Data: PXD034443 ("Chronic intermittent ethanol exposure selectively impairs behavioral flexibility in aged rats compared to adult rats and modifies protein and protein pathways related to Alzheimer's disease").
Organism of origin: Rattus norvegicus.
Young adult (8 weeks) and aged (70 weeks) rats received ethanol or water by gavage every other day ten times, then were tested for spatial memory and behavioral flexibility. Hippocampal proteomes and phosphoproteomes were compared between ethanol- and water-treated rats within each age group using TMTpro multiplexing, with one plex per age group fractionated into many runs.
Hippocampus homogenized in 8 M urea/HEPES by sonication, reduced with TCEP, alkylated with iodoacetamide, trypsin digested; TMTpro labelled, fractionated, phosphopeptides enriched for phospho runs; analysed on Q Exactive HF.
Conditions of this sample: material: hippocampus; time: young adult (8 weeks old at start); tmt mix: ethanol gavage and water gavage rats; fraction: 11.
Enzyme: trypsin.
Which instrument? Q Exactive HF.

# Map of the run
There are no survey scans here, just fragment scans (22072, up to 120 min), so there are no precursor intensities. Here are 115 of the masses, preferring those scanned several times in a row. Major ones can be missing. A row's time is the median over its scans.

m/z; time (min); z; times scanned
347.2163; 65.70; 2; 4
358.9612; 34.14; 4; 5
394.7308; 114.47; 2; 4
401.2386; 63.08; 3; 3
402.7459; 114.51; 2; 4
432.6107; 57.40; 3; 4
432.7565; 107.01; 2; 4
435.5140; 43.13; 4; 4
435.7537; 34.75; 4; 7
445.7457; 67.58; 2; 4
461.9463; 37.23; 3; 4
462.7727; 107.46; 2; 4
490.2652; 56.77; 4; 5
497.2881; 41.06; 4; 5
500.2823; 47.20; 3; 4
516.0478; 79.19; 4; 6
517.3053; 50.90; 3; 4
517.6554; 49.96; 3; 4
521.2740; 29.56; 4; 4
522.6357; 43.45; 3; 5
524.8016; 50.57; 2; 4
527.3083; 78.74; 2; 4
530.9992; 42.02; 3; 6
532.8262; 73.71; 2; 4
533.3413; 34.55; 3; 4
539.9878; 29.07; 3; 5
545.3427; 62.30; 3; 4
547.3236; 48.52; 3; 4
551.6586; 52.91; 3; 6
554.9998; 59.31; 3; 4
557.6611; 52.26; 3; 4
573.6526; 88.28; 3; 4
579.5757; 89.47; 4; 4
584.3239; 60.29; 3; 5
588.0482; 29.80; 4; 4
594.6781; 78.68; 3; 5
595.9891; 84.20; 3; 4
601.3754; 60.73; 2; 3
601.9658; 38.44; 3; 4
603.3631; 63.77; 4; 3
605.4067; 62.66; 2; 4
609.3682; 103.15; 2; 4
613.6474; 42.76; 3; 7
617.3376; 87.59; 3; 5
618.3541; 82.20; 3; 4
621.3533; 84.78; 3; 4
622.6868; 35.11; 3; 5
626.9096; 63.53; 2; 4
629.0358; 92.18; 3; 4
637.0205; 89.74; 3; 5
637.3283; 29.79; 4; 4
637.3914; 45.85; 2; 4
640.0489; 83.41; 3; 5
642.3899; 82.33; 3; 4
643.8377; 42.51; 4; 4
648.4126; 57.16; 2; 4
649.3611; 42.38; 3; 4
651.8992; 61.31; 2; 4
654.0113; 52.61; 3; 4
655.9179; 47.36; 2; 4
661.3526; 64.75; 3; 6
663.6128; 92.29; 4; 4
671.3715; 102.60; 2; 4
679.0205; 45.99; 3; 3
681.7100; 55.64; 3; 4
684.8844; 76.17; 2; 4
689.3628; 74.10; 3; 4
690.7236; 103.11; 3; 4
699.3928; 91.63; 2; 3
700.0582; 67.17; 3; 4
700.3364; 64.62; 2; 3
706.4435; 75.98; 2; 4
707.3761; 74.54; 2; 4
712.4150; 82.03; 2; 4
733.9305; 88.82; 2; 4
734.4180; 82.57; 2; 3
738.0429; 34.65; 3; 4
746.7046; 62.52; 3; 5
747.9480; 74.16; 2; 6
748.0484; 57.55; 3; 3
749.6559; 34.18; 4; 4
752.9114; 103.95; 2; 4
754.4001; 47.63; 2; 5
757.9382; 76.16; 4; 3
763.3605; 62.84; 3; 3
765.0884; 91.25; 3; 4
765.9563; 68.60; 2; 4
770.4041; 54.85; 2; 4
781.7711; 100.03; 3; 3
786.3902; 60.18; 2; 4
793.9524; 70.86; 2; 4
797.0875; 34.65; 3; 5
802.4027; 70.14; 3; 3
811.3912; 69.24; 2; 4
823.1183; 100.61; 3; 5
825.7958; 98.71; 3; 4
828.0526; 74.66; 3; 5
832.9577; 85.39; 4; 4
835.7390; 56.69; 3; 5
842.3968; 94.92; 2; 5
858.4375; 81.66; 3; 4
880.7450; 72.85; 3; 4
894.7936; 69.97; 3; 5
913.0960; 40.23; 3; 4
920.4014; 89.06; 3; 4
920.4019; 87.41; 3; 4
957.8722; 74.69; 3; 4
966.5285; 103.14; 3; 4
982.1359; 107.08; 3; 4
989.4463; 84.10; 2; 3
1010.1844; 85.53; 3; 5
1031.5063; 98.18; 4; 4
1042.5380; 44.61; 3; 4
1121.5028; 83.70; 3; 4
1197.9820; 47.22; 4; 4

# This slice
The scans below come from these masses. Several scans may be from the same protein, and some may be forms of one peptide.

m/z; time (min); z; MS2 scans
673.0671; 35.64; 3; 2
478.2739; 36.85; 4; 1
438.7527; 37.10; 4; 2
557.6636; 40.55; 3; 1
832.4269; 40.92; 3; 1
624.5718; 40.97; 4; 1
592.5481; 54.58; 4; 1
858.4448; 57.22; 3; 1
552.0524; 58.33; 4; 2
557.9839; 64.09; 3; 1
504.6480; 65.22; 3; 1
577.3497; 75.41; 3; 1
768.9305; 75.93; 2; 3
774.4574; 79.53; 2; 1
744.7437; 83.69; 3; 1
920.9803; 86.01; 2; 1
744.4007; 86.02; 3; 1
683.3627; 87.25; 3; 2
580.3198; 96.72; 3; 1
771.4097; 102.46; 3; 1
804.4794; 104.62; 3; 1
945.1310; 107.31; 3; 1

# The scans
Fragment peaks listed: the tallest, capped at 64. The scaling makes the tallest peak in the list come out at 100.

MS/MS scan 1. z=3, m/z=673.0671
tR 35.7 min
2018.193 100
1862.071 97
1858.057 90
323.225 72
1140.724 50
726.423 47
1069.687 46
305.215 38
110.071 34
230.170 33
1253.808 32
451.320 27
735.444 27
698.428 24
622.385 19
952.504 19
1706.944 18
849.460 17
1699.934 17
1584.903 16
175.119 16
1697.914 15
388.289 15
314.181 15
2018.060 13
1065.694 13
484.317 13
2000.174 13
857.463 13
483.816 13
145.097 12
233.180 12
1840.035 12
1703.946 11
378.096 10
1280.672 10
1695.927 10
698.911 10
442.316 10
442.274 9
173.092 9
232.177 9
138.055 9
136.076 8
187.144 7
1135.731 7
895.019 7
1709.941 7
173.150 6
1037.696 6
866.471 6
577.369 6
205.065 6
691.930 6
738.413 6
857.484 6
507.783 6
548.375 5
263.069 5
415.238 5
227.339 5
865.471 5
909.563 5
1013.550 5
Explained peaks:
305.215	whole tag
451.320	y1+
483.816	b4++
484.317	b4++ isotope
622.385	y3+
865.471	y6+
952.504	y7+
1037.696	a5+
1065.694	b5+
1280.672	y11+
Peptide call: [+304.2071]-K[+304.2071]ASAVSGADGNK[+304.2071]
Confidence: 90%
Other candidates: n/a
Protein: O-phosphoseryl-tRNA(Sec) selenium transferase (Sepsecs, A6IJH3)

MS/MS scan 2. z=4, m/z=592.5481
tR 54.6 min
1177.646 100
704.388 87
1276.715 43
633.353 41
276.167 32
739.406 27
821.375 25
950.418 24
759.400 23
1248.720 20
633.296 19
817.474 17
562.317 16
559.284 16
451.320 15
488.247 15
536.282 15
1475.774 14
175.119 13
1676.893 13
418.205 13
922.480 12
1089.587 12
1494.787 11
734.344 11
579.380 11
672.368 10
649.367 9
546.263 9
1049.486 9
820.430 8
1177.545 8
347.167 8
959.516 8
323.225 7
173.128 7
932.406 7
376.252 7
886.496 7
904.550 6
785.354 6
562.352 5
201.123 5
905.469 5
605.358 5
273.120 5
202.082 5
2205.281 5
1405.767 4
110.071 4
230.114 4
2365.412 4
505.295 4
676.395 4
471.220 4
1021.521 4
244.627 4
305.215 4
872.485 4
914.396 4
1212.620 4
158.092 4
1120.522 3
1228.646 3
Explained peaks:
158.092	y1-NH3+
173.128	internal-LS-CO
175.119	y1+
201.123	internal-LS
202.082	internal-SN
230.114	internal-ATG
273.120	y2-NH3+
305.215	whole tag
347.167	y3+
376.252	b1+
418.205	y4+
505.295	b2+
546.263	y5+
562.317	b3+
605.358	a4+
633.296	y6+
633.353	b4+
676.395	a5+
704.388	b5+
734.344	y7+
817.474	b6+
821.375	y8+
886.496	b7-H2O+
932.406	y9-H2O+
950.418	y9+
1049.486	y10+
1089.587	b9+
1120.522	y11+
1177.545	y12+
Peptide call: [+304.2071]-AEGAALSNATGAVESTSQAGDR
Confidence: 99%
Other candidates: n/a
Protein: Protein kinase C and casein kinase substrate in neurons protein 1 (Pacsin1, Q9Z0W5)

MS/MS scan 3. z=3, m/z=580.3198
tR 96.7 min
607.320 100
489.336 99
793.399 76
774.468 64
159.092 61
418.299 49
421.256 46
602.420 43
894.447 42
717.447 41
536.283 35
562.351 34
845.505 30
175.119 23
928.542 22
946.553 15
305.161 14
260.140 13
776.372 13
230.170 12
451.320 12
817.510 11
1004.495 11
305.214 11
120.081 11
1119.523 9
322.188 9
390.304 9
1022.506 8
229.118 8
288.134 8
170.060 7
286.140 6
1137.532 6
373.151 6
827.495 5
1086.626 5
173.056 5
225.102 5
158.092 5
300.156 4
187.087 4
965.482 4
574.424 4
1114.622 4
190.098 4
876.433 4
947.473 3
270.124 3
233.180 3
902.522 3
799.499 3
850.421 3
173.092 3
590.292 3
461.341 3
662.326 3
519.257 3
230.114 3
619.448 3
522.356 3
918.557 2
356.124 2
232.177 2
Explained peaks:
120.081	immonium F
158.092	y1-NH3+
159.092	immonium W
173.056	internal-DG
173.092	internal-AT
175.119	y1+
229.118	internal-LD
230.114	internal-GAT
260.140	internal-TW-CO
270.124	internal-TW-H2O
286.140	internal-LDG
288.134	internal-TW
300.156	internal-ALD
305.161	y2-NH3+
305.214	whole tag
322.188	y2+
373.151	internal-WAD
390.304	a1+
418.299	b1+
421.256	y3+
461.341	a2+
489.336	b2+
519.257	y4-NH3+
536.283	y4+
574.424	a3+
590.292	y5-NH3+
602.420	b3+
607.320	y5+
717.447	b4+
774.468	b5+
776.372	y6-NH3+
793.399	y6+
817.510	a6+
827.495	b6-H2O+
845.505	b6+
876.433	y7-H2O+
894.447	y7+
918.557	a7+
928.542	b7-H2O+
946.553	b7+
947.473	y8-H2O+
965.482	y8+
1004.495	y9-H2O+
1022.506	y9+
1114.622	b8-H2O+
1119.523	y10-H2O+
1137.532	y10+
Peptide call: [+304.2071]-LALDGATWADVFR
Confidence: 99%
Other candidates: n/a
Protein: Putative phospholipase B-like 2 (Plbd2, Q4QQW8)

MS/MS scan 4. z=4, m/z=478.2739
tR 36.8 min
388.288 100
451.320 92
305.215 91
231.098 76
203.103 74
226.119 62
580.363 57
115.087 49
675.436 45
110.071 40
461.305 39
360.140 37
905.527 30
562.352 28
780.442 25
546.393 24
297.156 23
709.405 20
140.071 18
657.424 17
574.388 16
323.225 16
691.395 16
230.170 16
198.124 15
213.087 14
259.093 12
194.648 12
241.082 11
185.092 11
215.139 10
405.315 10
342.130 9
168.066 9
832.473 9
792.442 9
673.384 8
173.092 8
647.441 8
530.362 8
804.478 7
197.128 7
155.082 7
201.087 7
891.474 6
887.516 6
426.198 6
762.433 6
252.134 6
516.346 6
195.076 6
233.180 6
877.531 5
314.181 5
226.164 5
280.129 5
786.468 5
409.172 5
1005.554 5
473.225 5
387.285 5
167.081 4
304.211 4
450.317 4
Explained peaks:
203.103	a2+
213.087	b2-H2O+
226.164	y1++
231.098	b2+
297.156	internal-PQA
305.215	whole tag
342.130	b3-H2O+
360.140	b3+
426.198	internal-PQAE
451.320	y1+
473.225	b4+
562.352	y2-H2O+
580.363	y2+
657.424	internal-ELK[+304.2071]-H2O
675.436	internal-ELK[+304.2071]
691.395	y3-H2O+
709.405	y3+
762.433	y4-H2O+
780.442	y4+
804.478	internal-EELK[+304.2071]
877.531	a5+
887.516	b5-H2O+
891.474	y5-NH3+
905.527	b5+
1005.554	y6+
Peptide call: TEELK[+304.2071]PQAEEK[+304.2071]
Confidence: 99%
Other candidates: n/a
Protein: G3BP stress granule assembly factor 2 (G3bp2, A0ABK0L449)

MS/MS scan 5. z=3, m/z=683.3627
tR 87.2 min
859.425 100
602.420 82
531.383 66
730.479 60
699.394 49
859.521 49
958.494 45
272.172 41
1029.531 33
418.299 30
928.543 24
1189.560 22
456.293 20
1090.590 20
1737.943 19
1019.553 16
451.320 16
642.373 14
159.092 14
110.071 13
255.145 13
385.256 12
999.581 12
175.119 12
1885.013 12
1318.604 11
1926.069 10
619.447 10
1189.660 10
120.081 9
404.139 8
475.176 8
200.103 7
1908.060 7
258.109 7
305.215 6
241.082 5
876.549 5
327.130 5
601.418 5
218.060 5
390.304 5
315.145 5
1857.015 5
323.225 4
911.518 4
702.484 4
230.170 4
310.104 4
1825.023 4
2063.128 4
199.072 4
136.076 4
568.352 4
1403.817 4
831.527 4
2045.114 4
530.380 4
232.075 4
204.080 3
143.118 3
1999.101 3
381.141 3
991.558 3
Explained peaks:
159.092	immonium W
175.119	y1+
200.103	internal-AQ
204.080	internal-C[+57.0215]A-CO
218.060	internal-C[+57.0215]G
232.075	internal-C[+57.0215]A
255.145	y2-NH3+
258.109	internal-QE
272.172	y2+
305.215	whole tag
315.145	internal-GWA
385.256	y3+
390.304	a1+
404.139	internal-C[+57.0215]GW
418.299	b1+
456.293	y4+
475.176	internal-C[+57.0215]GWA
531.383	b2+
602.420	b3+
642.373	y5+
699.394	y6+
702.484	a4+
730.479	b4+
831.527	a5+
859.425	y7+
859.521	b5+
958.494	y8+
991.558	a6+
1019.553	b6+
1029.531	y9+
1090.590	b7+
1189.560	y10+
1189.660	b8+
1318.604	y11+
Peptide call: [+304.2071]-LLAQEC[+57.0215]AVC[+57.0215]GWALPR
Confidence: 99%
Other candidates: n/a
Protein: RBR-type E3 ubiquitin transferase (Rnf31, E9PU29)

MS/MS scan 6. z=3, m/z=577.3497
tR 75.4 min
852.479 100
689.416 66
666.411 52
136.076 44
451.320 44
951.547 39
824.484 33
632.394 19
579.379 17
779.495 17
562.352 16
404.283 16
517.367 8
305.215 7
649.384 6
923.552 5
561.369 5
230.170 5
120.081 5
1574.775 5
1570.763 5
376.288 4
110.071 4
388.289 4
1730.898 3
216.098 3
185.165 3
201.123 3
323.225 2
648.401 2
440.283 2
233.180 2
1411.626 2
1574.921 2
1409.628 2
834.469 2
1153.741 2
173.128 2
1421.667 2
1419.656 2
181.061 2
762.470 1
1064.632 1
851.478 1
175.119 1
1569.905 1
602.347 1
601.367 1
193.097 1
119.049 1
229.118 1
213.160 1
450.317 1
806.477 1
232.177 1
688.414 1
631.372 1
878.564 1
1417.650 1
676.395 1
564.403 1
Explained peaks:
136.076	immonium Y
173.128	internal-IS-CO
185.165	internal-VI-CO
201.123	internal-IS
213.160	internal-VI
216.098	internal-SQ
229.118	internal-LD
305.215	whole tag
376.288	a1+
404.283	b1+
451.320	y1+
517.367	b2+
561.369	y2-H2O+
562.352	y2-NH3+
579.379	y2+
632.394	b3+
648.401	y3-H2O+
649.384	y3-NH3+
666.411	y3+
689.416	b4+
762.470	y4-NH3+
779.495	y4+
824.484	a5+
834.469	b5-H2O+
852.479	b5+
878.564	y5+
923.552	a6+
951.547	b6+
1064.632	b7+
Peptide call: [+304.2071]-VLDGYVISQK[+304.2071]
Confidence: 99%
Other candidates: n/a
Protein: Centrosomal protein of 97 kDa (Cep97, D4AC95)

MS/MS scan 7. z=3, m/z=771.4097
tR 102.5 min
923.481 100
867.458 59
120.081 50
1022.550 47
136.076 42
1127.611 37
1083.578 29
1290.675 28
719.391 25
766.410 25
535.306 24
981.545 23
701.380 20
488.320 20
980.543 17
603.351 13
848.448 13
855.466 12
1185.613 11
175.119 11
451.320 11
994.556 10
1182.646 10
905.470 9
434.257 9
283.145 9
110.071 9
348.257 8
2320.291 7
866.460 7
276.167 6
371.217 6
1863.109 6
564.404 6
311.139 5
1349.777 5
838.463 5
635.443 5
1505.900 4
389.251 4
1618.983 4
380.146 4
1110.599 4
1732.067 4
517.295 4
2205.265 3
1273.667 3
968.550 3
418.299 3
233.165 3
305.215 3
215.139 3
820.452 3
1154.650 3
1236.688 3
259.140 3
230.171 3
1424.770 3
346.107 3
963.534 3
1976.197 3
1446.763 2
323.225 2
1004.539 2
Explained peaks:
120.081	immonium F
136.076	immonium Y
175.119	y1+
215.139	internal-LT
259.140	y2-NH3+
276.167	y2+
283.145	internal-YF-CO
305.215	whole tag
311.139	internal-YF
380.146	internal-TYD
389.251	y3+
434.257	b1+
488.320	y4+
517.295	b2-H2O+
535.306	b2+
603.351	y5+
701.380	b4-H2O+
719.391	b4+
766.410	y6+
838.463	a5+
848.448	b5-H2O+
866.460	b5+
867.458	y7+
905.470	b6-H2O+
923.481	b6+
980.543	y8+
994.556	a7+
1004.539	b7-H2O+
1022.550	b7+
1127.611	y9+
1185.613	b8+
1290.675	y10+
1446.763	y12+
Peptide call: [+304.2071]-ETPSFGVYFLTYDVLTR
Confidence: 99%
Other candidates: n/a
Protein: Mitochondrial basic amino acids transporter (Slc25a29, Q5HZE0)

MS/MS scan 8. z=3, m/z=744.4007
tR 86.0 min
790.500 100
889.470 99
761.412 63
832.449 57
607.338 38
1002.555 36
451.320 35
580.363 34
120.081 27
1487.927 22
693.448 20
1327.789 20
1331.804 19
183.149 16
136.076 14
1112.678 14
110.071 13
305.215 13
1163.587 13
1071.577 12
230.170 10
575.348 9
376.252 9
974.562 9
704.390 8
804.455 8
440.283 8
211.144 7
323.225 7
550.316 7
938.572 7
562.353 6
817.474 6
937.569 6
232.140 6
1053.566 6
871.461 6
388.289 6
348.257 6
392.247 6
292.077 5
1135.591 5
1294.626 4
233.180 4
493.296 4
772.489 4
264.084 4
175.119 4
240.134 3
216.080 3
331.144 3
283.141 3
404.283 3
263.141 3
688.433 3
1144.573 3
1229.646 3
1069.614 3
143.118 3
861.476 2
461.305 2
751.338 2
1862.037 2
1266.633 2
Explained peaks:
120.081	immonium F
183.149	internal-PL-CO
211.144	internal-PL
264.084	internal-C[+57.0215]M-CO
283.141	internal-GPGA
292.077	internal-C[+57.0215]M
305.215	whole tag
331.144	internal-GLC[+57.0215]
392.247	b1+
451.320	y1+
493.296	b2+
550.316	b3+
562.353	y2-H2O+
580.363	y2+
607.338	b4+
693.448	y3+
704.390	b5+
761.412	b6+
772.489	y4-H2O+
790.500	y4+
804.455	a7+
832.449	b7+
861.476	a8+
871.461	b8-H2O+
889.470	b8+
937.569	y5+
938.572	y5+ isotope
974.562	a9+
1002.555	b9+
1144.573	b10-H2O+
Peptide call: [+304.2071]-STGGPGAGLC[+57.0215]MFPLEK[+304.2071] isolated at M+1
Confidence: 99%
Other candidates: n/a
Protein: Plexin-B2 (Plxnb2, A6K7K6)

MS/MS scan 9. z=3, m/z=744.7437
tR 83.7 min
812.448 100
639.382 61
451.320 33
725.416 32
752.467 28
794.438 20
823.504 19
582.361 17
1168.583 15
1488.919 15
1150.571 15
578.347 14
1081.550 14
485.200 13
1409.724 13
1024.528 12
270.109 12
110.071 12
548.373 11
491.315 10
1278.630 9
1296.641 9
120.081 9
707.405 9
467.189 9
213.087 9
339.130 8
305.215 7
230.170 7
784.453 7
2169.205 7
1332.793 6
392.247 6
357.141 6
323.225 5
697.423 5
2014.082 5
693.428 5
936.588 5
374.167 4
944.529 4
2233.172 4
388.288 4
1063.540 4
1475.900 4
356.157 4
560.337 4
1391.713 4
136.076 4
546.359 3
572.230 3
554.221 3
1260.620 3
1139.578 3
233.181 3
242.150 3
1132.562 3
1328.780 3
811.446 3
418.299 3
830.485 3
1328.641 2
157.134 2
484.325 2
Explained peaks:
120.081	immonium F
213.087	internal-PD
242.150	internal-QL
270.109	internal-PDG
305.215	whole tag
357.141	internal-SPDG
392.247	b1+
451.320	y1+
485.200	internal-PDGSQ
491.315	b2+
560.337	b3-H2O+
578.347	b3+
582.361	y2+
639.382	y3+
697.423	a4+
707.405	b4-H2O+
725.416	b4+
752.467	y4+
784.453	a5+
794.438	b5-H2O+
812.448	b5+
823.504	y5+
936.588	y6+
1024.528	b7+
1063.540	b8-H2O+
1081.550	b8+
1150.571	b9-H2O+
1168.583	b9+
1278.630	b10-H2O+
1296.641	b10+
1391.713	b11-H2O+
1409.724	b11+
Peptide call: [+304.2071]-SVSFSPDGSQLALGMK[+304.2071]
Confidence: 99%
Other candidates: n/a
Protein: EMAP like 6 (Eml6, A0ABK0LRF1)

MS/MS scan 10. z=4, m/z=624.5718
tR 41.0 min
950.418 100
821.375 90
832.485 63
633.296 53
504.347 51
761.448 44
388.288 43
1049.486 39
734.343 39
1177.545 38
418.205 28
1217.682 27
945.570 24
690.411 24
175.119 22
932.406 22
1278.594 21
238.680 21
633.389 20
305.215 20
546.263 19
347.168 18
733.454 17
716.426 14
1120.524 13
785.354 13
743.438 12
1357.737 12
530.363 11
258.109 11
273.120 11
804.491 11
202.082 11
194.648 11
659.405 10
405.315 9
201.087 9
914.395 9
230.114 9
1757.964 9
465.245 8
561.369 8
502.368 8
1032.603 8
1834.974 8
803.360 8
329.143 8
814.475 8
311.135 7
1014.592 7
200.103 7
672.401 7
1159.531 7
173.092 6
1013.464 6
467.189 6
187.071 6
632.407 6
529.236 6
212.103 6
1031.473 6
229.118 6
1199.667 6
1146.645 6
Relative to scan 2, this peptide measures about 128.09 Da heavier. The peaks in common include scan 2's y5+, y6+, y7+, y8+, y9+, y10+, y11+ and y12+. Moved by the same mass: that scan's b1+ to 504.347 (b2+ here), b2+ to 633.389 (b3+ here), b3+ to 690.411 (b4+ here), b4+ to 761.448 (b5+ here), b5+ to 832.485 (b6+ here).
Explained peaks:
173.092	internal-AT
175.119	y1+
187.071	internal-EG
200.103	internal-QA
201.087	internal-AE
202.082	internal-SN
212.103	internal-ATG-H2O
229.118	internal-VE
230.114	internal-ATG
258.109	internal-AEG
273.120	y2-NH3+
305.215	whole tag
329.143	internal-AEGA
347.168	y3+
405.315	a1+
418.205	y4+
504.347	b2+
529.236	y5-NH3+
546.263	y5+
633.296	y6+
633.389	b3+
672.401	b4-H2O+
690.411	b4+
733.454	a5+
734.343	y7+
743.438	b5-H2O+
761.448	b5+
803.360	y8-H2O+
804.491	a6+
814.475	b6-H2O+
821.375	y8+
832.485	b6+
932.406	y9-H2O+
945.570	b7+
950.418	y9+
1014.592	b8-H2O+
1031.473	y10-H2O+
1032.603	b8+
1049.486	y10+
1120.524	y11+
1146.645	b9+
1159.531	y12-H2O+
1177.545	y12+
1199.667	b10-H2O+
1217.682	b10+
1278.594	y13+
1357.737	b12-H2O+
Peptide call: K[+304.2071]AEGAALSNATGAVESTSQAGDR
Confidence: 99%
Other candidates: n/a
Protein: Protein kinase C and casein kinase substrate in neurons protein 1 (Pacsin1, Q9Z0W5)

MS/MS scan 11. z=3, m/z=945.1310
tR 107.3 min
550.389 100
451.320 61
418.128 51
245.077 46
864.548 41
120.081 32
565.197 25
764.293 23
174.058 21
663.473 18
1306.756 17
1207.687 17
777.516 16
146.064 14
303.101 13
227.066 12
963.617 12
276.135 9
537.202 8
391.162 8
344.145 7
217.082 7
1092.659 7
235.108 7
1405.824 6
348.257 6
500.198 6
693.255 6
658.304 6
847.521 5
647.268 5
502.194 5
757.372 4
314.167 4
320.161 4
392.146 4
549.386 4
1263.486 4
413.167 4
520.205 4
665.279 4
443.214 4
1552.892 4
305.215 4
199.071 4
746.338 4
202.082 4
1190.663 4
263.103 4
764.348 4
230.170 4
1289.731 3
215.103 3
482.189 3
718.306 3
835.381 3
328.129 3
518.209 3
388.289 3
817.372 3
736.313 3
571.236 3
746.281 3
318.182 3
Explained peaks:
120.081	immonium F
146.064	a1+
174.058	b1+
199.071	internal-SE-H2O
202.082	internal-SN
215.103	internal-VD
217.082	internal-SE
227.066	internal-ED-H2O
235.108	internal-DF-CO
245.077	internal-ED
263.103	internal-DF
276.135	internal-FQ
303.101	b2+
305.215	whole tag
318.182	internal-AFV
320.161	internal-TAF
344.145	internal-VDE
391.162	internal-DFQ
392.146	internal-EDF
418.128	b3+
443.214	internal-VVDE
451.320	y1+
520.205	internal-EDFQ
537.202	a4+
550.389	y2+
565.197	b4+
663.473	y3+
693.255	b5+
746.281	b6-H2O+
764.293	b6+
777.516	y4+
847.521	y5-NH3+
864.548	y5+
963.617	y6+
1092.659	y7+
1190.663	y8-NH3+
1207.687	y8+
1263.486	b11-H2O+
1289.731	y9-NH3+
1306.756	y9+
1405.824	y10+
1552.892	y11+
Peptide call: [+42.0106]-MEDFQASEETAFVVDEVSNIVK[+304.2071]
Confidence: 99%
Other candidates: n/a
Protein: Dynein light chain Tctex-type 1 (Dynlt1, Q9Z336)

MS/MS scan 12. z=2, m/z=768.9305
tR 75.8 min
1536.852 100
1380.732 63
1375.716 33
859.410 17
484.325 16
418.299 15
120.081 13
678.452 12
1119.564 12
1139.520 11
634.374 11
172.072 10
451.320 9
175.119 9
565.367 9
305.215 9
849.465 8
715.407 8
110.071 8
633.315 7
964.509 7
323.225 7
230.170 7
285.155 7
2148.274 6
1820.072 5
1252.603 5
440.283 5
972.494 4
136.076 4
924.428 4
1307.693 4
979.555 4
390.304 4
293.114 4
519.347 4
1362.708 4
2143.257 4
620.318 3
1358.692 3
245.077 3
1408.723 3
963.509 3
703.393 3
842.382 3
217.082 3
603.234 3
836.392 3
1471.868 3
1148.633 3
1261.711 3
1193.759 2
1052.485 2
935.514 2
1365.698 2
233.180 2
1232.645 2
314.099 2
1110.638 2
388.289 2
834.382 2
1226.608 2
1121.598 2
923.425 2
Explained peaks:
120.081	immonium F
175.119	y1+
305.215	whole tag
390.304	a1+
418.299	b1+
565.367	b2+
633.315	y5+
678.452	b3+
842.382	y7-NH3+
859.410	y7+
972.494	y8+
1119.564	y9+
1121.598	b7+
1536.852	parent+
Peptide call: [+304.2071]-LFIPEGC[+57.0215]IQR
Confidence: 99%
Other candidates: n/a
Protein: Ribosomal protein S6 kinase delta-1 (Rps6kc1, A0A0G2KB60)

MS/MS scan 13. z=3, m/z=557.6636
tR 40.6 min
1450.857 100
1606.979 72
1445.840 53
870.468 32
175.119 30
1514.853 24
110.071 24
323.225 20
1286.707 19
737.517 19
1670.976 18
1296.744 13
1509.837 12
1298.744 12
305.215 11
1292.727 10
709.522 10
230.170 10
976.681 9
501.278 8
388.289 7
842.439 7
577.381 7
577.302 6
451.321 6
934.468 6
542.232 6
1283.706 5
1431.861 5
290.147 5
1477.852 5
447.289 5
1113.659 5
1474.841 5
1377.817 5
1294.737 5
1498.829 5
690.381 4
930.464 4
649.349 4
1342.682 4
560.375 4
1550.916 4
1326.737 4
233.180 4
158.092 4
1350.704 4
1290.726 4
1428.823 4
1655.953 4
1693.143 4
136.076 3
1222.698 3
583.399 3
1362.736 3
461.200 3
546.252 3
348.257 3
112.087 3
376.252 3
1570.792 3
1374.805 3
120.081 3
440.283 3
Explained peaks:
112.087	immonium R-NH3
158.092	y1-NH3+
175.119	y1+
290.147	y2+
305.215	whole tag
461.200	y4-NH3+
690.381	y6+
709.522	a1+
737.517	b1+
870.468	y8-CH4SO+
934.468	y8+
1670.976	parent+
Peptide call: [+304.2071]-K[+304.2071]PM[+15.9949]IVTSDR
Confidence: 90%
Other candidates: n/a
Protein: Rho GTPase-activating protein 39 (Arhgap39, A6HSD4)

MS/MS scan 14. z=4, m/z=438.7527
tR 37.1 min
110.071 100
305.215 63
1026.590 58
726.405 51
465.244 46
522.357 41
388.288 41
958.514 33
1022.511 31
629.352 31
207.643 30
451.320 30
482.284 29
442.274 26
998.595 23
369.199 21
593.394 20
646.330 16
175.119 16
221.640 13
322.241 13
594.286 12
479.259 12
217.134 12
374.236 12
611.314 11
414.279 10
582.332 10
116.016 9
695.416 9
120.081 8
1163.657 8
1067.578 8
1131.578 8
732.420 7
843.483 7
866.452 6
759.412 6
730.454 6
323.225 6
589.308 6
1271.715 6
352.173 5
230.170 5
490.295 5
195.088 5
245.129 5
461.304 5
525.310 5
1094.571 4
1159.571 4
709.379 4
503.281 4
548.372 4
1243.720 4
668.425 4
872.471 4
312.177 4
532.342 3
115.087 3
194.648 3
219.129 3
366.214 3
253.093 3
Explained peaks:
110.071	immonium H
120.081	immonium F
175.119	y1+
195.088	internal-GH
217.134	internal-PF-CO
245.129	internal-PF
305.215	whole tag
312.177	y2+
352.173	y3-NH3+
369.199	y3+
465.244	b1+
482.284	y4+
594.286	b2+
629.352	y5+
709.379	y6-NH3+
726.405	y6+
998.595	a3+
1026.590	b3+
Peptide call: [+304.2071]-C[+57.0215]EK[+304.2071]PFLGHR
Confidence: 99%
Other candidates: n/a
Protein: LIM and senescent cell antigen-like-containing domain protein (RGD1560732_predicted, A6K3T2)
Likely interfering peptide: [+304.2071]-HM[+15.9949]GLFDHAAK[+304.2071] [z=4] - y1+ 451.320, y2+ 522.357, b2+ 589.308, y3+ 593.394, b3+ 646.330, y4+ 730.454, b4+ 759.412

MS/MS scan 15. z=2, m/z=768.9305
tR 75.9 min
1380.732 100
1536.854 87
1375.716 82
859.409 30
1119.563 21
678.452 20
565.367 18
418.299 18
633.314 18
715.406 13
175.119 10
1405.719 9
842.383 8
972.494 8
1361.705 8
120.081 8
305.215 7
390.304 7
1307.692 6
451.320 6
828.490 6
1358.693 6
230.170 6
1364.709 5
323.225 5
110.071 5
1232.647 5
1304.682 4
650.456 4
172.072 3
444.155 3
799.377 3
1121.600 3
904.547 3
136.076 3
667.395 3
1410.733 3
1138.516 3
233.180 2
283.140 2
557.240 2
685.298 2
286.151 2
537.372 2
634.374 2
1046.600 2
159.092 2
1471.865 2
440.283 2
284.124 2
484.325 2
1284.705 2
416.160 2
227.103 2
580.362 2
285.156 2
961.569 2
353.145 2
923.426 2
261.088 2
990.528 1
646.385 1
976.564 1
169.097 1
Same precursor as scan 12 and at about the same time. Shared peaks include scan 12's b2+, b3+, b7+, y1+, y5+, y7+, y8+ and y9+.
Explained peaks:
120.081	immonium F
175.119	y1+
284.124	internal-PEG
286.151	y2-NH3+
305.215	whole tag
390.304	a1+
418.299	b1+
444.155	internal-PEGC[+57.0215]
537.372	a2+
557.240	internal-PEGC[+57.0215]I
565.367	b2+
633.314	y5+
650.456	a3+
678.452	b3+
685.298	internal-PEGC[+57.0215]IQ
842.383	y7-NH3+
859.409	y7+
904.547	b5+
961.569	b6+
972.494	y8+
1119.563	y9+
1121.600	b7+
1536.854	parent+
Peptide call: [+304.2071]-LFIPEGC[+57.0215]IQR
Confidence: 99%
Other candidates: n/a
Protein: Ribosomal protein S6 kinase delta-1 (Rps6kc1, A0A0G2KB60)

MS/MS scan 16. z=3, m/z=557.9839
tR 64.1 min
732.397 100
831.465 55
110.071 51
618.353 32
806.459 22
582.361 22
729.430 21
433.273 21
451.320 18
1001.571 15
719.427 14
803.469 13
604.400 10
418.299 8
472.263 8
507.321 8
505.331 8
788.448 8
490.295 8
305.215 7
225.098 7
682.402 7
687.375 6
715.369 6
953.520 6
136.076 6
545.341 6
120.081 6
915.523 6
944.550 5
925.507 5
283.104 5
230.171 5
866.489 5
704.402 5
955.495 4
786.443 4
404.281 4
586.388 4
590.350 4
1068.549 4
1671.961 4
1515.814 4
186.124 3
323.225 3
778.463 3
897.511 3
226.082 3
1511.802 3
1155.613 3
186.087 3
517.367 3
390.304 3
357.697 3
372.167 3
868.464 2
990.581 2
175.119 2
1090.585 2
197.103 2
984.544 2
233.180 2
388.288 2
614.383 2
Explained peaks:
110.071	immonium H
120.081	immonium F
305.215	whole tag
372.167	internal-SHF
390.304	a1+
418.299	b1+
451.320	y1+
472.263	b6++
505.331	b2+
582.361	y2+
586.388	b3-H2O+
604.400	b3+
719.427	b4+
729.430	y3+
778.463	a5+
788.448	b5-H2O+
806.459	b5+
866.489	y4+
925.507	b6-H2O+
953.520	y5+
1068.549	y6+
1090.585	b7+
Peptide call: [+304.2071]-LSVN[+0.9840]SHFMK[+304.2071]
Confidence: 99%
Other candidates: n/a
Protein: Acyl carrier protein (Ndufab1, A6I8V9)

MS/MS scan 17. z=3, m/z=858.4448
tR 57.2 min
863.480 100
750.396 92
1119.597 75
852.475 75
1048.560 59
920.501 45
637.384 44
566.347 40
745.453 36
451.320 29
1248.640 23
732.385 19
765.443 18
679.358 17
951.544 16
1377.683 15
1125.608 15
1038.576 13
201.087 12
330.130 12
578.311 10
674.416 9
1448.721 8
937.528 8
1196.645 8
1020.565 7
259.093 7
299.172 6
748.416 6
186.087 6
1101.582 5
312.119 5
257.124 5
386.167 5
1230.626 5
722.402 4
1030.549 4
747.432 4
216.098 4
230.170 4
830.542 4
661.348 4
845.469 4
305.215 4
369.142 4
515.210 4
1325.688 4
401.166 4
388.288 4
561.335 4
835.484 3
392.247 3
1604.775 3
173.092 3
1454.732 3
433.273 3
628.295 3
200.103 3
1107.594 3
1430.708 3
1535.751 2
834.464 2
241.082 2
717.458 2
Explained peaks:
173.092	internal-TA
186.087	internal-GQ
200.103	internal-QA
201.087	internal-AE
216.098	internal-SQ
241.082	internal-EE-H2O
257.124	internal-GQA
259.093	internal-EE
299.172	internal-LGQ
305.215	whole tag
312.119	internal-AEE-H2O
330.130	internal-AEE
386.167	internal-GQAE
392.247	b1+
401.166	internal-AEEA
451.320	y1+
566.347	y2+
578.311	b3+
637.384	y3+
661.348	b4-H2O+
679.358	b4+
722.402	a5+
732.385	b5-H2O+
747.432	y4-H2O+
748.416	y4-NH3+
750.396	b5+
765.443	y4+
834.464	y5-H2O+
835.484	a6+
845.469	b6-H2O+
852.475	y5+
863.480	b6+
920.501	b7+
951.544	y6+
1020.565	y7-H2O+
1030.549	b8-H2O+
1038.576	y7+
1048.560	b8+
1101.582	b9-H2O+
1107.594	y8-H2O+
1119.597	b9+
1125.608	y8+
1196.645	y9+
1230.626	b10-H2O+
1248.640	b10+
1325.688	y10+
1377.683	b11+
1430.708	b12-H2O+
1448.721	b12+
1454.732	y11+
1535.751	b13+
1604.775	b14-H2O+
Peptide call: [+304.2071]-SGETALGQAEEASSVSQADK[+304.2071]
Confidence: 99%
Other candidates: n/a
Protein: A-kinase anchor protein 5 (Akap5, P24587)

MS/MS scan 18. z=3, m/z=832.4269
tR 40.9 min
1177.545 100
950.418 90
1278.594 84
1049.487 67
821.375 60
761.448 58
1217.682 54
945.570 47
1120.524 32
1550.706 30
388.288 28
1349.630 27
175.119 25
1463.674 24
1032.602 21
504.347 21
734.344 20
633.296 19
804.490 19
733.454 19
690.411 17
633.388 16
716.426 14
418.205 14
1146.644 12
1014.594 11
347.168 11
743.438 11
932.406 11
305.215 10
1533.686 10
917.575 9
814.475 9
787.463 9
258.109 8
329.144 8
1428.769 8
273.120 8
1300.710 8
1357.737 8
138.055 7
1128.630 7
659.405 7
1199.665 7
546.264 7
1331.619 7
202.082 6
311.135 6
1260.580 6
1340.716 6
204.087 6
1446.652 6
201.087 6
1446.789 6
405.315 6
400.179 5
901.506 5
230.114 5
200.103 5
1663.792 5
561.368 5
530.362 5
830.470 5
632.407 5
Same neutral mass as scan 10, at another charge and at about the same time. Shared peaks include scan 10's y6+, y7+, y8+, y9+, y10+, y11+, y12+ and y13+.
Explained peaks:
175.119	y1+
200.103	internal-QA
201.087	internal-AE
202.082	internal-SN
230.114	internal-ATG
258.109	internal-AEG
273.120	y2-NH3+
305.215	whole tag
329.144	internal-AEGA
347.168	y3+
405.315	a1+
418.205	y4+
504.347	b2+
546.264	y5+
633.296	y6+
633.388	b3+
690.411	b4+
733.454	a5+
734.344	y7+
743.438	b5-H2O+
761.448	b5+
814.475	b6-H2O+
821.375	y8+
917.575	a7+
932.406	y9-H2O+
945.570	b7+
950.418	y9+
1014.594	b8-H2O+
1032.602	b8+
1049.487	y10+
1120.524	y11+
1128.630	b9-H2O+
1146.644	b9+
1177.545	y12+
1199.665	b10-H2O+
1217.682	b10+
1260.580	y13-H2O+
1278.594	y13+
1300.710	b11-H2O+
1331.619	y14-H2O+
1349.630	y14+
1357.737	b12-H2O+
1428.769	b13-H2O+
1446.652	y15-NH3+
1446.789	b13+
1463.674	y15+
1533.686	y16-NH3+
1550.706	y16+
1663.792	y17+
Peptide call: K[+304.2071]AEGAALSNATGAVESTSQAGDR
Confidence: 99%
Other candidates: n/a
Protein: Protein kinase C and casein kinase substrate in neurons protein 1 (Pacsin1, Q9Z0W5)

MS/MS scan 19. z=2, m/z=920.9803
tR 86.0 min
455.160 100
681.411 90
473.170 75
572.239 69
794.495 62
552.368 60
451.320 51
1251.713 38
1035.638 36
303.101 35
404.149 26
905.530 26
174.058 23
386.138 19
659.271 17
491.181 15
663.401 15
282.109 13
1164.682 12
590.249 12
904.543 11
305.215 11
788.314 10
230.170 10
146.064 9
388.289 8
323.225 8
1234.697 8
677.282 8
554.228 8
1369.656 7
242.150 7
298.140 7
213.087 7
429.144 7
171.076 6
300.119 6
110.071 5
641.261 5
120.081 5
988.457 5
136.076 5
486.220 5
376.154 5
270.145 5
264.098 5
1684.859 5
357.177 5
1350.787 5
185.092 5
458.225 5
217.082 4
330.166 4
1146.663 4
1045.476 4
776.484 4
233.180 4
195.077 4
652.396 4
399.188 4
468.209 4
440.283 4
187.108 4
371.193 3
Explained peaks:
146.064	a1+
174.058	b1+
187.108	internal-SV
217.082	internal-SE
242.150	internal-IQ
303.101	b2+
305.215	whole tag
330.166	internal-SEI
371.193	internal-EIQ
376.154	a3+
386.138	b3-H2O+
404.149	b3+
451.320	y1+
458.225	internal-SEIQ
473.170	b4-H2O+
491.181	b4+
552.368	y2+
572.239	b5-H2O+
590.249	b5+
659.271	b6-H2O+
663.401	y3-H2O+
677.282	b6+
681.411	y3+
776.484	y4-H2O+
788.314	b7-H2O+
794.495	y4+
904.543	y5-H2O+
905.530	y5-NH3+
1035.638	y6+
1146.663	y7-H2O+
1164.682	y7+
1234.697	y8-NH3+
1251.713	y8+
1350.787	y9+
Peptide call: [+42.0106]-METSVSEIQIETK[+304.2071]
Confidence: 99%
Other candidates: n/a
Protein: A-kinase anchor protein 5 (Akap5, P24587)

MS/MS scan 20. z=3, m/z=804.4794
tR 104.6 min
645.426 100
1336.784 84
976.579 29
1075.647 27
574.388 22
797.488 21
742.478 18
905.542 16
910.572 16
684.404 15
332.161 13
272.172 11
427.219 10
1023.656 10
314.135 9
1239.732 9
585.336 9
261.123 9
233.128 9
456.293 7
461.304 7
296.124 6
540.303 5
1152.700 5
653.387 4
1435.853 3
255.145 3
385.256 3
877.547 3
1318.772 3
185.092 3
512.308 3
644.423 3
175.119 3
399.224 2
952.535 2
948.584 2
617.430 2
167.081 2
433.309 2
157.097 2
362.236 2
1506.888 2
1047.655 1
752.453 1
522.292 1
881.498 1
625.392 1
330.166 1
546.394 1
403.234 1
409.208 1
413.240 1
Explained peaks:
157.097	internal-PS-CO
167.081	internal-PS-H2O
175.119	y1+
185.092	internal-PS
233.128	internal-PY-CO
255.145	y2-NH3+
261.123	internal-PY
272.172	y2+
296.124	internal-PSE-H2O
314.135	internal-PSE
330.166	internal-SEL
332.161	internal-APY
362.236	b1+
385.256	y3+
413.240	internal-LVEA
427.219	internal-PSEL
433.309	a2+
456.293	y4+
461.304	b2+
540.303	internal-PSELL
546.394	a3+
574.388	b3+
585.336	y5+
617.430	a4+
645.426	b4+
653.387	internal-PSELLL
684.404	y6+
742.478	b5+
797.488	y7+
877.547	a6+
905.542	b6+
910.572	y8+
948.584	a7+
976.579	b7+
1023.656	y9+
1047.655	a8+
1075.647	b8+
1152.700	y10+
1239.732	y11+
1318.772	y12-H2O+
1336.784	y12+
1435.853	y13+
1506.888	y14+
Peptide call: [+304.2071]-GVLAPYAVPSELLLVEAIPR
Confidence: 99%
Other candidates: n/a
Protein: Acyl-CoA synthetase family member 3 (Acsf3, D3ZUX7)

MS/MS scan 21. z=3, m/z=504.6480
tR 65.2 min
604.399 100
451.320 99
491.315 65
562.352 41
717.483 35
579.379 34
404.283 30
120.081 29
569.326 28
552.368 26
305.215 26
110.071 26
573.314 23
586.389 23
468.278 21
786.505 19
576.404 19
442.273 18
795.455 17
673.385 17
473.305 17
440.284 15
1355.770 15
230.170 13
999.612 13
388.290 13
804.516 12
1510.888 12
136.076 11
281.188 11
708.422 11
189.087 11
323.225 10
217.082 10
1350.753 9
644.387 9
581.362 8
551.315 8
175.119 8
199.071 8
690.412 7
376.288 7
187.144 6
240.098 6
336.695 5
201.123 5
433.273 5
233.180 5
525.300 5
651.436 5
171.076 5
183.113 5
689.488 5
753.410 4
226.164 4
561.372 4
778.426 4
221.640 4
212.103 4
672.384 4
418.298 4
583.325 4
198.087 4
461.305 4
Explained peaks:
183.113	internal-SL-H2O
189.087	internal-SE-CO
199.071	internal-SE-H2O
201.123	internal-SL
217.082	internal-SE
226.164	y1++
305.215	whole tag
376.288	a1+
404.283	b1+
451.320	y1+
473.305	b2-H2O+
491.315	b2+
561.372	y2-H2O+
562.352	y2-NH3+
576.404	a3+
579.379	y2+
586.389	b3-H2O+
604.399	b3+
689.488	a4+
690.412	y3-H2O+
708.422	y3+
717.483	b4+
778.426	y4-NH3+
786.505	b5-H2O+
795.455	y4+
804.516	b5+
Peptide call: [+304.2071]-VSLLSEQK[+304.2071]
Confidence: 99%
Other candidates: n/a
Protein: 5-cytosine rRNA methyltransferase NSUN4 (Nsun4, D4A099)

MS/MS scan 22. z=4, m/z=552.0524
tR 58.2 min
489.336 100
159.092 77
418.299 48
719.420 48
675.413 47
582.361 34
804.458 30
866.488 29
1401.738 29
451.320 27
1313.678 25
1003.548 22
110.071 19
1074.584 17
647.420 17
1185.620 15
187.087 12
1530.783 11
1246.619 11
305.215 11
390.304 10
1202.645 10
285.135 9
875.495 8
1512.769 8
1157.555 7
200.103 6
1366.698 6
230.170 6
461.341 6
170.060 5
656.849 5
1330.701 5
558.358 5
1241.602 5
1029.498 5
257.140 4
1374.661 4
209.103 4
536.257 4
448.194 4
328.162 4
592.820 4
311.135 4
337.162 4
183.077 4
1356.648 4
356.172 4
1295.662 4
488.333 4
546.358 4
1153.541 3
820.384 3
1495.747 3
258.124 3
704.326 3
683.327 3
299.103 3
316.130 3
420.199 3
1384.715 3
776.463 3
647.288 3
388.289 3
Explained peaks:
110.071	immonium H
159.092	immonium W
200.103	internal-AQ
209.103	internal-AH
257.140	internal-HF-CO
258.124	internal-AW
285.135	internal-HF
305.215	whole tag
316.130	internal-WE
328.162	internal-AQQ
337.162	internal-QAH
356.172	internal-AHF
390.304	a1+
418.299	b1+
451.320	y1+
461.341	a2+
489.336	b2+
582.361	y2+
647.420	a3+
675.413	b3+
719.420	y3+
776.463	a4+
804.458	b4+
866.488	y4+
875.495	b5+
1003.548	b6+
1074.584	y6+
1185.620	b8-NH3+
1202.645	b8+
1313.678	y8-NH3+
1330.701	y8+
1384.715	y9-NH3+
1401.738	y9+
1512.769	y10-H2O+
1530.783	y10+
Peptide call: [+304.2071]-LAWEAQQAHFHMK[+304.2071]
Confidence: 99%
Other candidates: n/a
Protein: Rho GTPase-activating protein 39 (Arhgap39, A6HSD4)

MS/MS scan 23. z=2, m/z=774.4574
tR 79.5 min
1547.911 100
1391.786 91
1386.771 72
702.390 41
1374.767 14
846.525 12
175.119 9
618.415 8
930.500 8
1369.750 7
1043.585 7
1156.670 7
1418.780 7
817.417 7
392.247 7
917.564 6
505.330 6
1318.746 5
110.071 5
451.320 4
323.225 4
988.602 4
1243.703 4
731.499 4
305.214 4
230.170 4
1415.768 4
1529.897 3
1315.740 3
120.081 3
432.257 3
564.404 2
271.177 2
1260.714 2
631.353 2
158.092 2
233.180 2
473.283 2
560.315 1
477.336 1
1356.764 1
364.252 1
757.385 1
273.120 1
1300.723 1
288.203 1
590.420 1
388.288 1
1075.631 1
Explained peaks:
158.092	y1-NH3+
175.119	y1+
271.177	y2-NH3+
273.120	internal-SGQ
288.203	y2+
305.214	whole tag
364.252	a1+
392.247	b1+
473.283	y4+
477.336	a2+
505.330	b2+
560.315	y5+
590.420	a3+
618.415	b3+
631.353	y6+
702.390	y7+
731.499	b4+
817.417	y8+
846.525	b5+
917.564	b6+
930.500	y9+
988.602	b7+
1043.585	y10+
1075.631	b8+
1156.670	y11+
1260.714	b10+
1356.764	b11-NH3+
1547.911	parent+
Peptide call: [+304.2071]-SLLLDAASGQLR
Confidence: 99%
Other candidates: n/a
Protein: Putative phospholipase B-like 2 (Plbd2, Q4QQW8)

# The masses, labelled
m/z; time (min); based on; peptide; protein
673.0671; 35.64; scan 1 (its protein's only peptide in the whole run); [+304.2071]-K[+304.2071]ASAVSGADGNK[+304.2071]; Sepsecs (rests on one peptide)
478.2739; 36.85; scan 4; TEELK[+304.2071]PQAEEK[+304.2071]; G3bp2
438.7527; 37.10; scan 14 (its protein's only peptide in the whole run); [+304.2071]-C[+57.0215]EK[+304.2071]PFLGHR; LIM and senescent cell antigen-like-containing domain protein (A6K3T2) (rests on one peptide)
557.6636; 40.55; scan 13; [+304.2071]-K[+304.2071]PM[+15.9949]IVTSDR; Arhgap39
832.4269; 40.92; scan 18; K[+304.2071]AEGAALSNATGAVESTSQAGDR; Pacsin1
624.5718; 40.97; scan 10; K[+304.2071]AEGAALSNATGAVESTSQAGDR; Pacsin1
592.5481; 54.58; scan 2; [+304.2071]-AEGAALSNATGAVESTSQAGDR; Pacsin1
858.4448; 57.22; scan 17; [+304.2071]-SGETALGQAEEASSVSQADK[+304.2071]; Akap5
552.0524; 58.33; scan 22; [+304.2071]-LAWEAQQAHFHMK[+304.2071]; Arhgap39
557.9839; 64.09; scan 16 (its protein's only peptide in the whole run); [+304.2071]-LSVN[+0.9840]SHFMK[+304.2071]; Ndufab1 (rests on one peptide)
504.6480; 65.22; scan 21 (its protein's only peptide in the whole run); [+304.2071]-VSLLSEQK[+304.2071]; Nsun4 (rests on one peptide)
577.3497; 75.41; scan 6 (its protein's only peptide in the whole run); [+304.2071]-VLDGYVISQK[+304.2071]; Cep97 (rests on one peptide)
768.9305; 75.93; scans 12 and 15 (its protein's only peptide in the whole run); [+304.2071]-LFIPEGC[+57.0215]IQR; Rps6kc1 (rests on one peptide)
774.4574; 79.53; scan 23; [+304.2071]-SLLLDAASGQLR; Plbd2
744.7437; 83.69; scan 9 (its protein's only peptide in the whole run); [+304.2071]-SVSFSPDGSQLALGMK[+304.2071]; Eml6 (rests on one peptide)
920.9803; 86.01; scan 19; [+42.0106]-METSVSEIQIETK[+304.2071]; Akap5
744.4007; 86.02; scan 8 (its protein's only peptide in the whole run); [+304.2071]-STGGPGAGLC[+57.0215]MFPLEK[+304.2071] isolated at M+1; Plxnb2 (rests on one peptide)
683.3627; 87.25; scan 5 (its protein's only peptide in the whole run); [+304.2071]-LLAQEC[+57.0215]AVC[+57.0215]GWALPR; Rnf31 (rests on one peptide)
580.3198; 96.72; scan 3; [+304.2071]-LALDGATWADVFR; Plbd2
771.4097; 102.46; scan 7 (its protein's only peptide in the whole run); [+304.2071]-ETPSFGVYFLTYDVLTR; Slc25a29 (rests on one peptide)
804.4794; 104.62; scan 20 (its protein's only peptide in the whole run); [+304.2071]-GVLAPYAVPSELLLVEAIPR; Acsf3 (rests on one peptide)
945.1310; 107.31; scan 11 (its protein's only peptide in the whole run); [+42.0106]-MEDFQASEETAFVVDEVSNIVK[+304.2071]; Dynlt1 (rests on one peptide)

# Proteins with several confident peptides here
- Scans 2, 10 and 18: 2 peptides of Protein kinase C and casein kinase substrate in neurons protein 1 (Pacsin1, Q9Z0W5). These scans cover residues 319-341 of its 441 residues.
- Scans 3 and 23: 2 peptides of Putative phospholipase B-like 2 (Plbd2, Q4QQW8). These scans cover residues 59-70 and 351-363 of its 585 residues.
- Scans 13 and 22: 2 peptides of Rho GTPase-activating protein 39 (Arhgap39, A6HSD4). These scans cover residues 554-566 and 724-732 of its 1203 residues.
- Scans 17 and 19: 2 peptides of A-kinase anchor protein 5 (Akap5, P24587). These scans cover residues 1-13 and 300-319 of its 714 residues.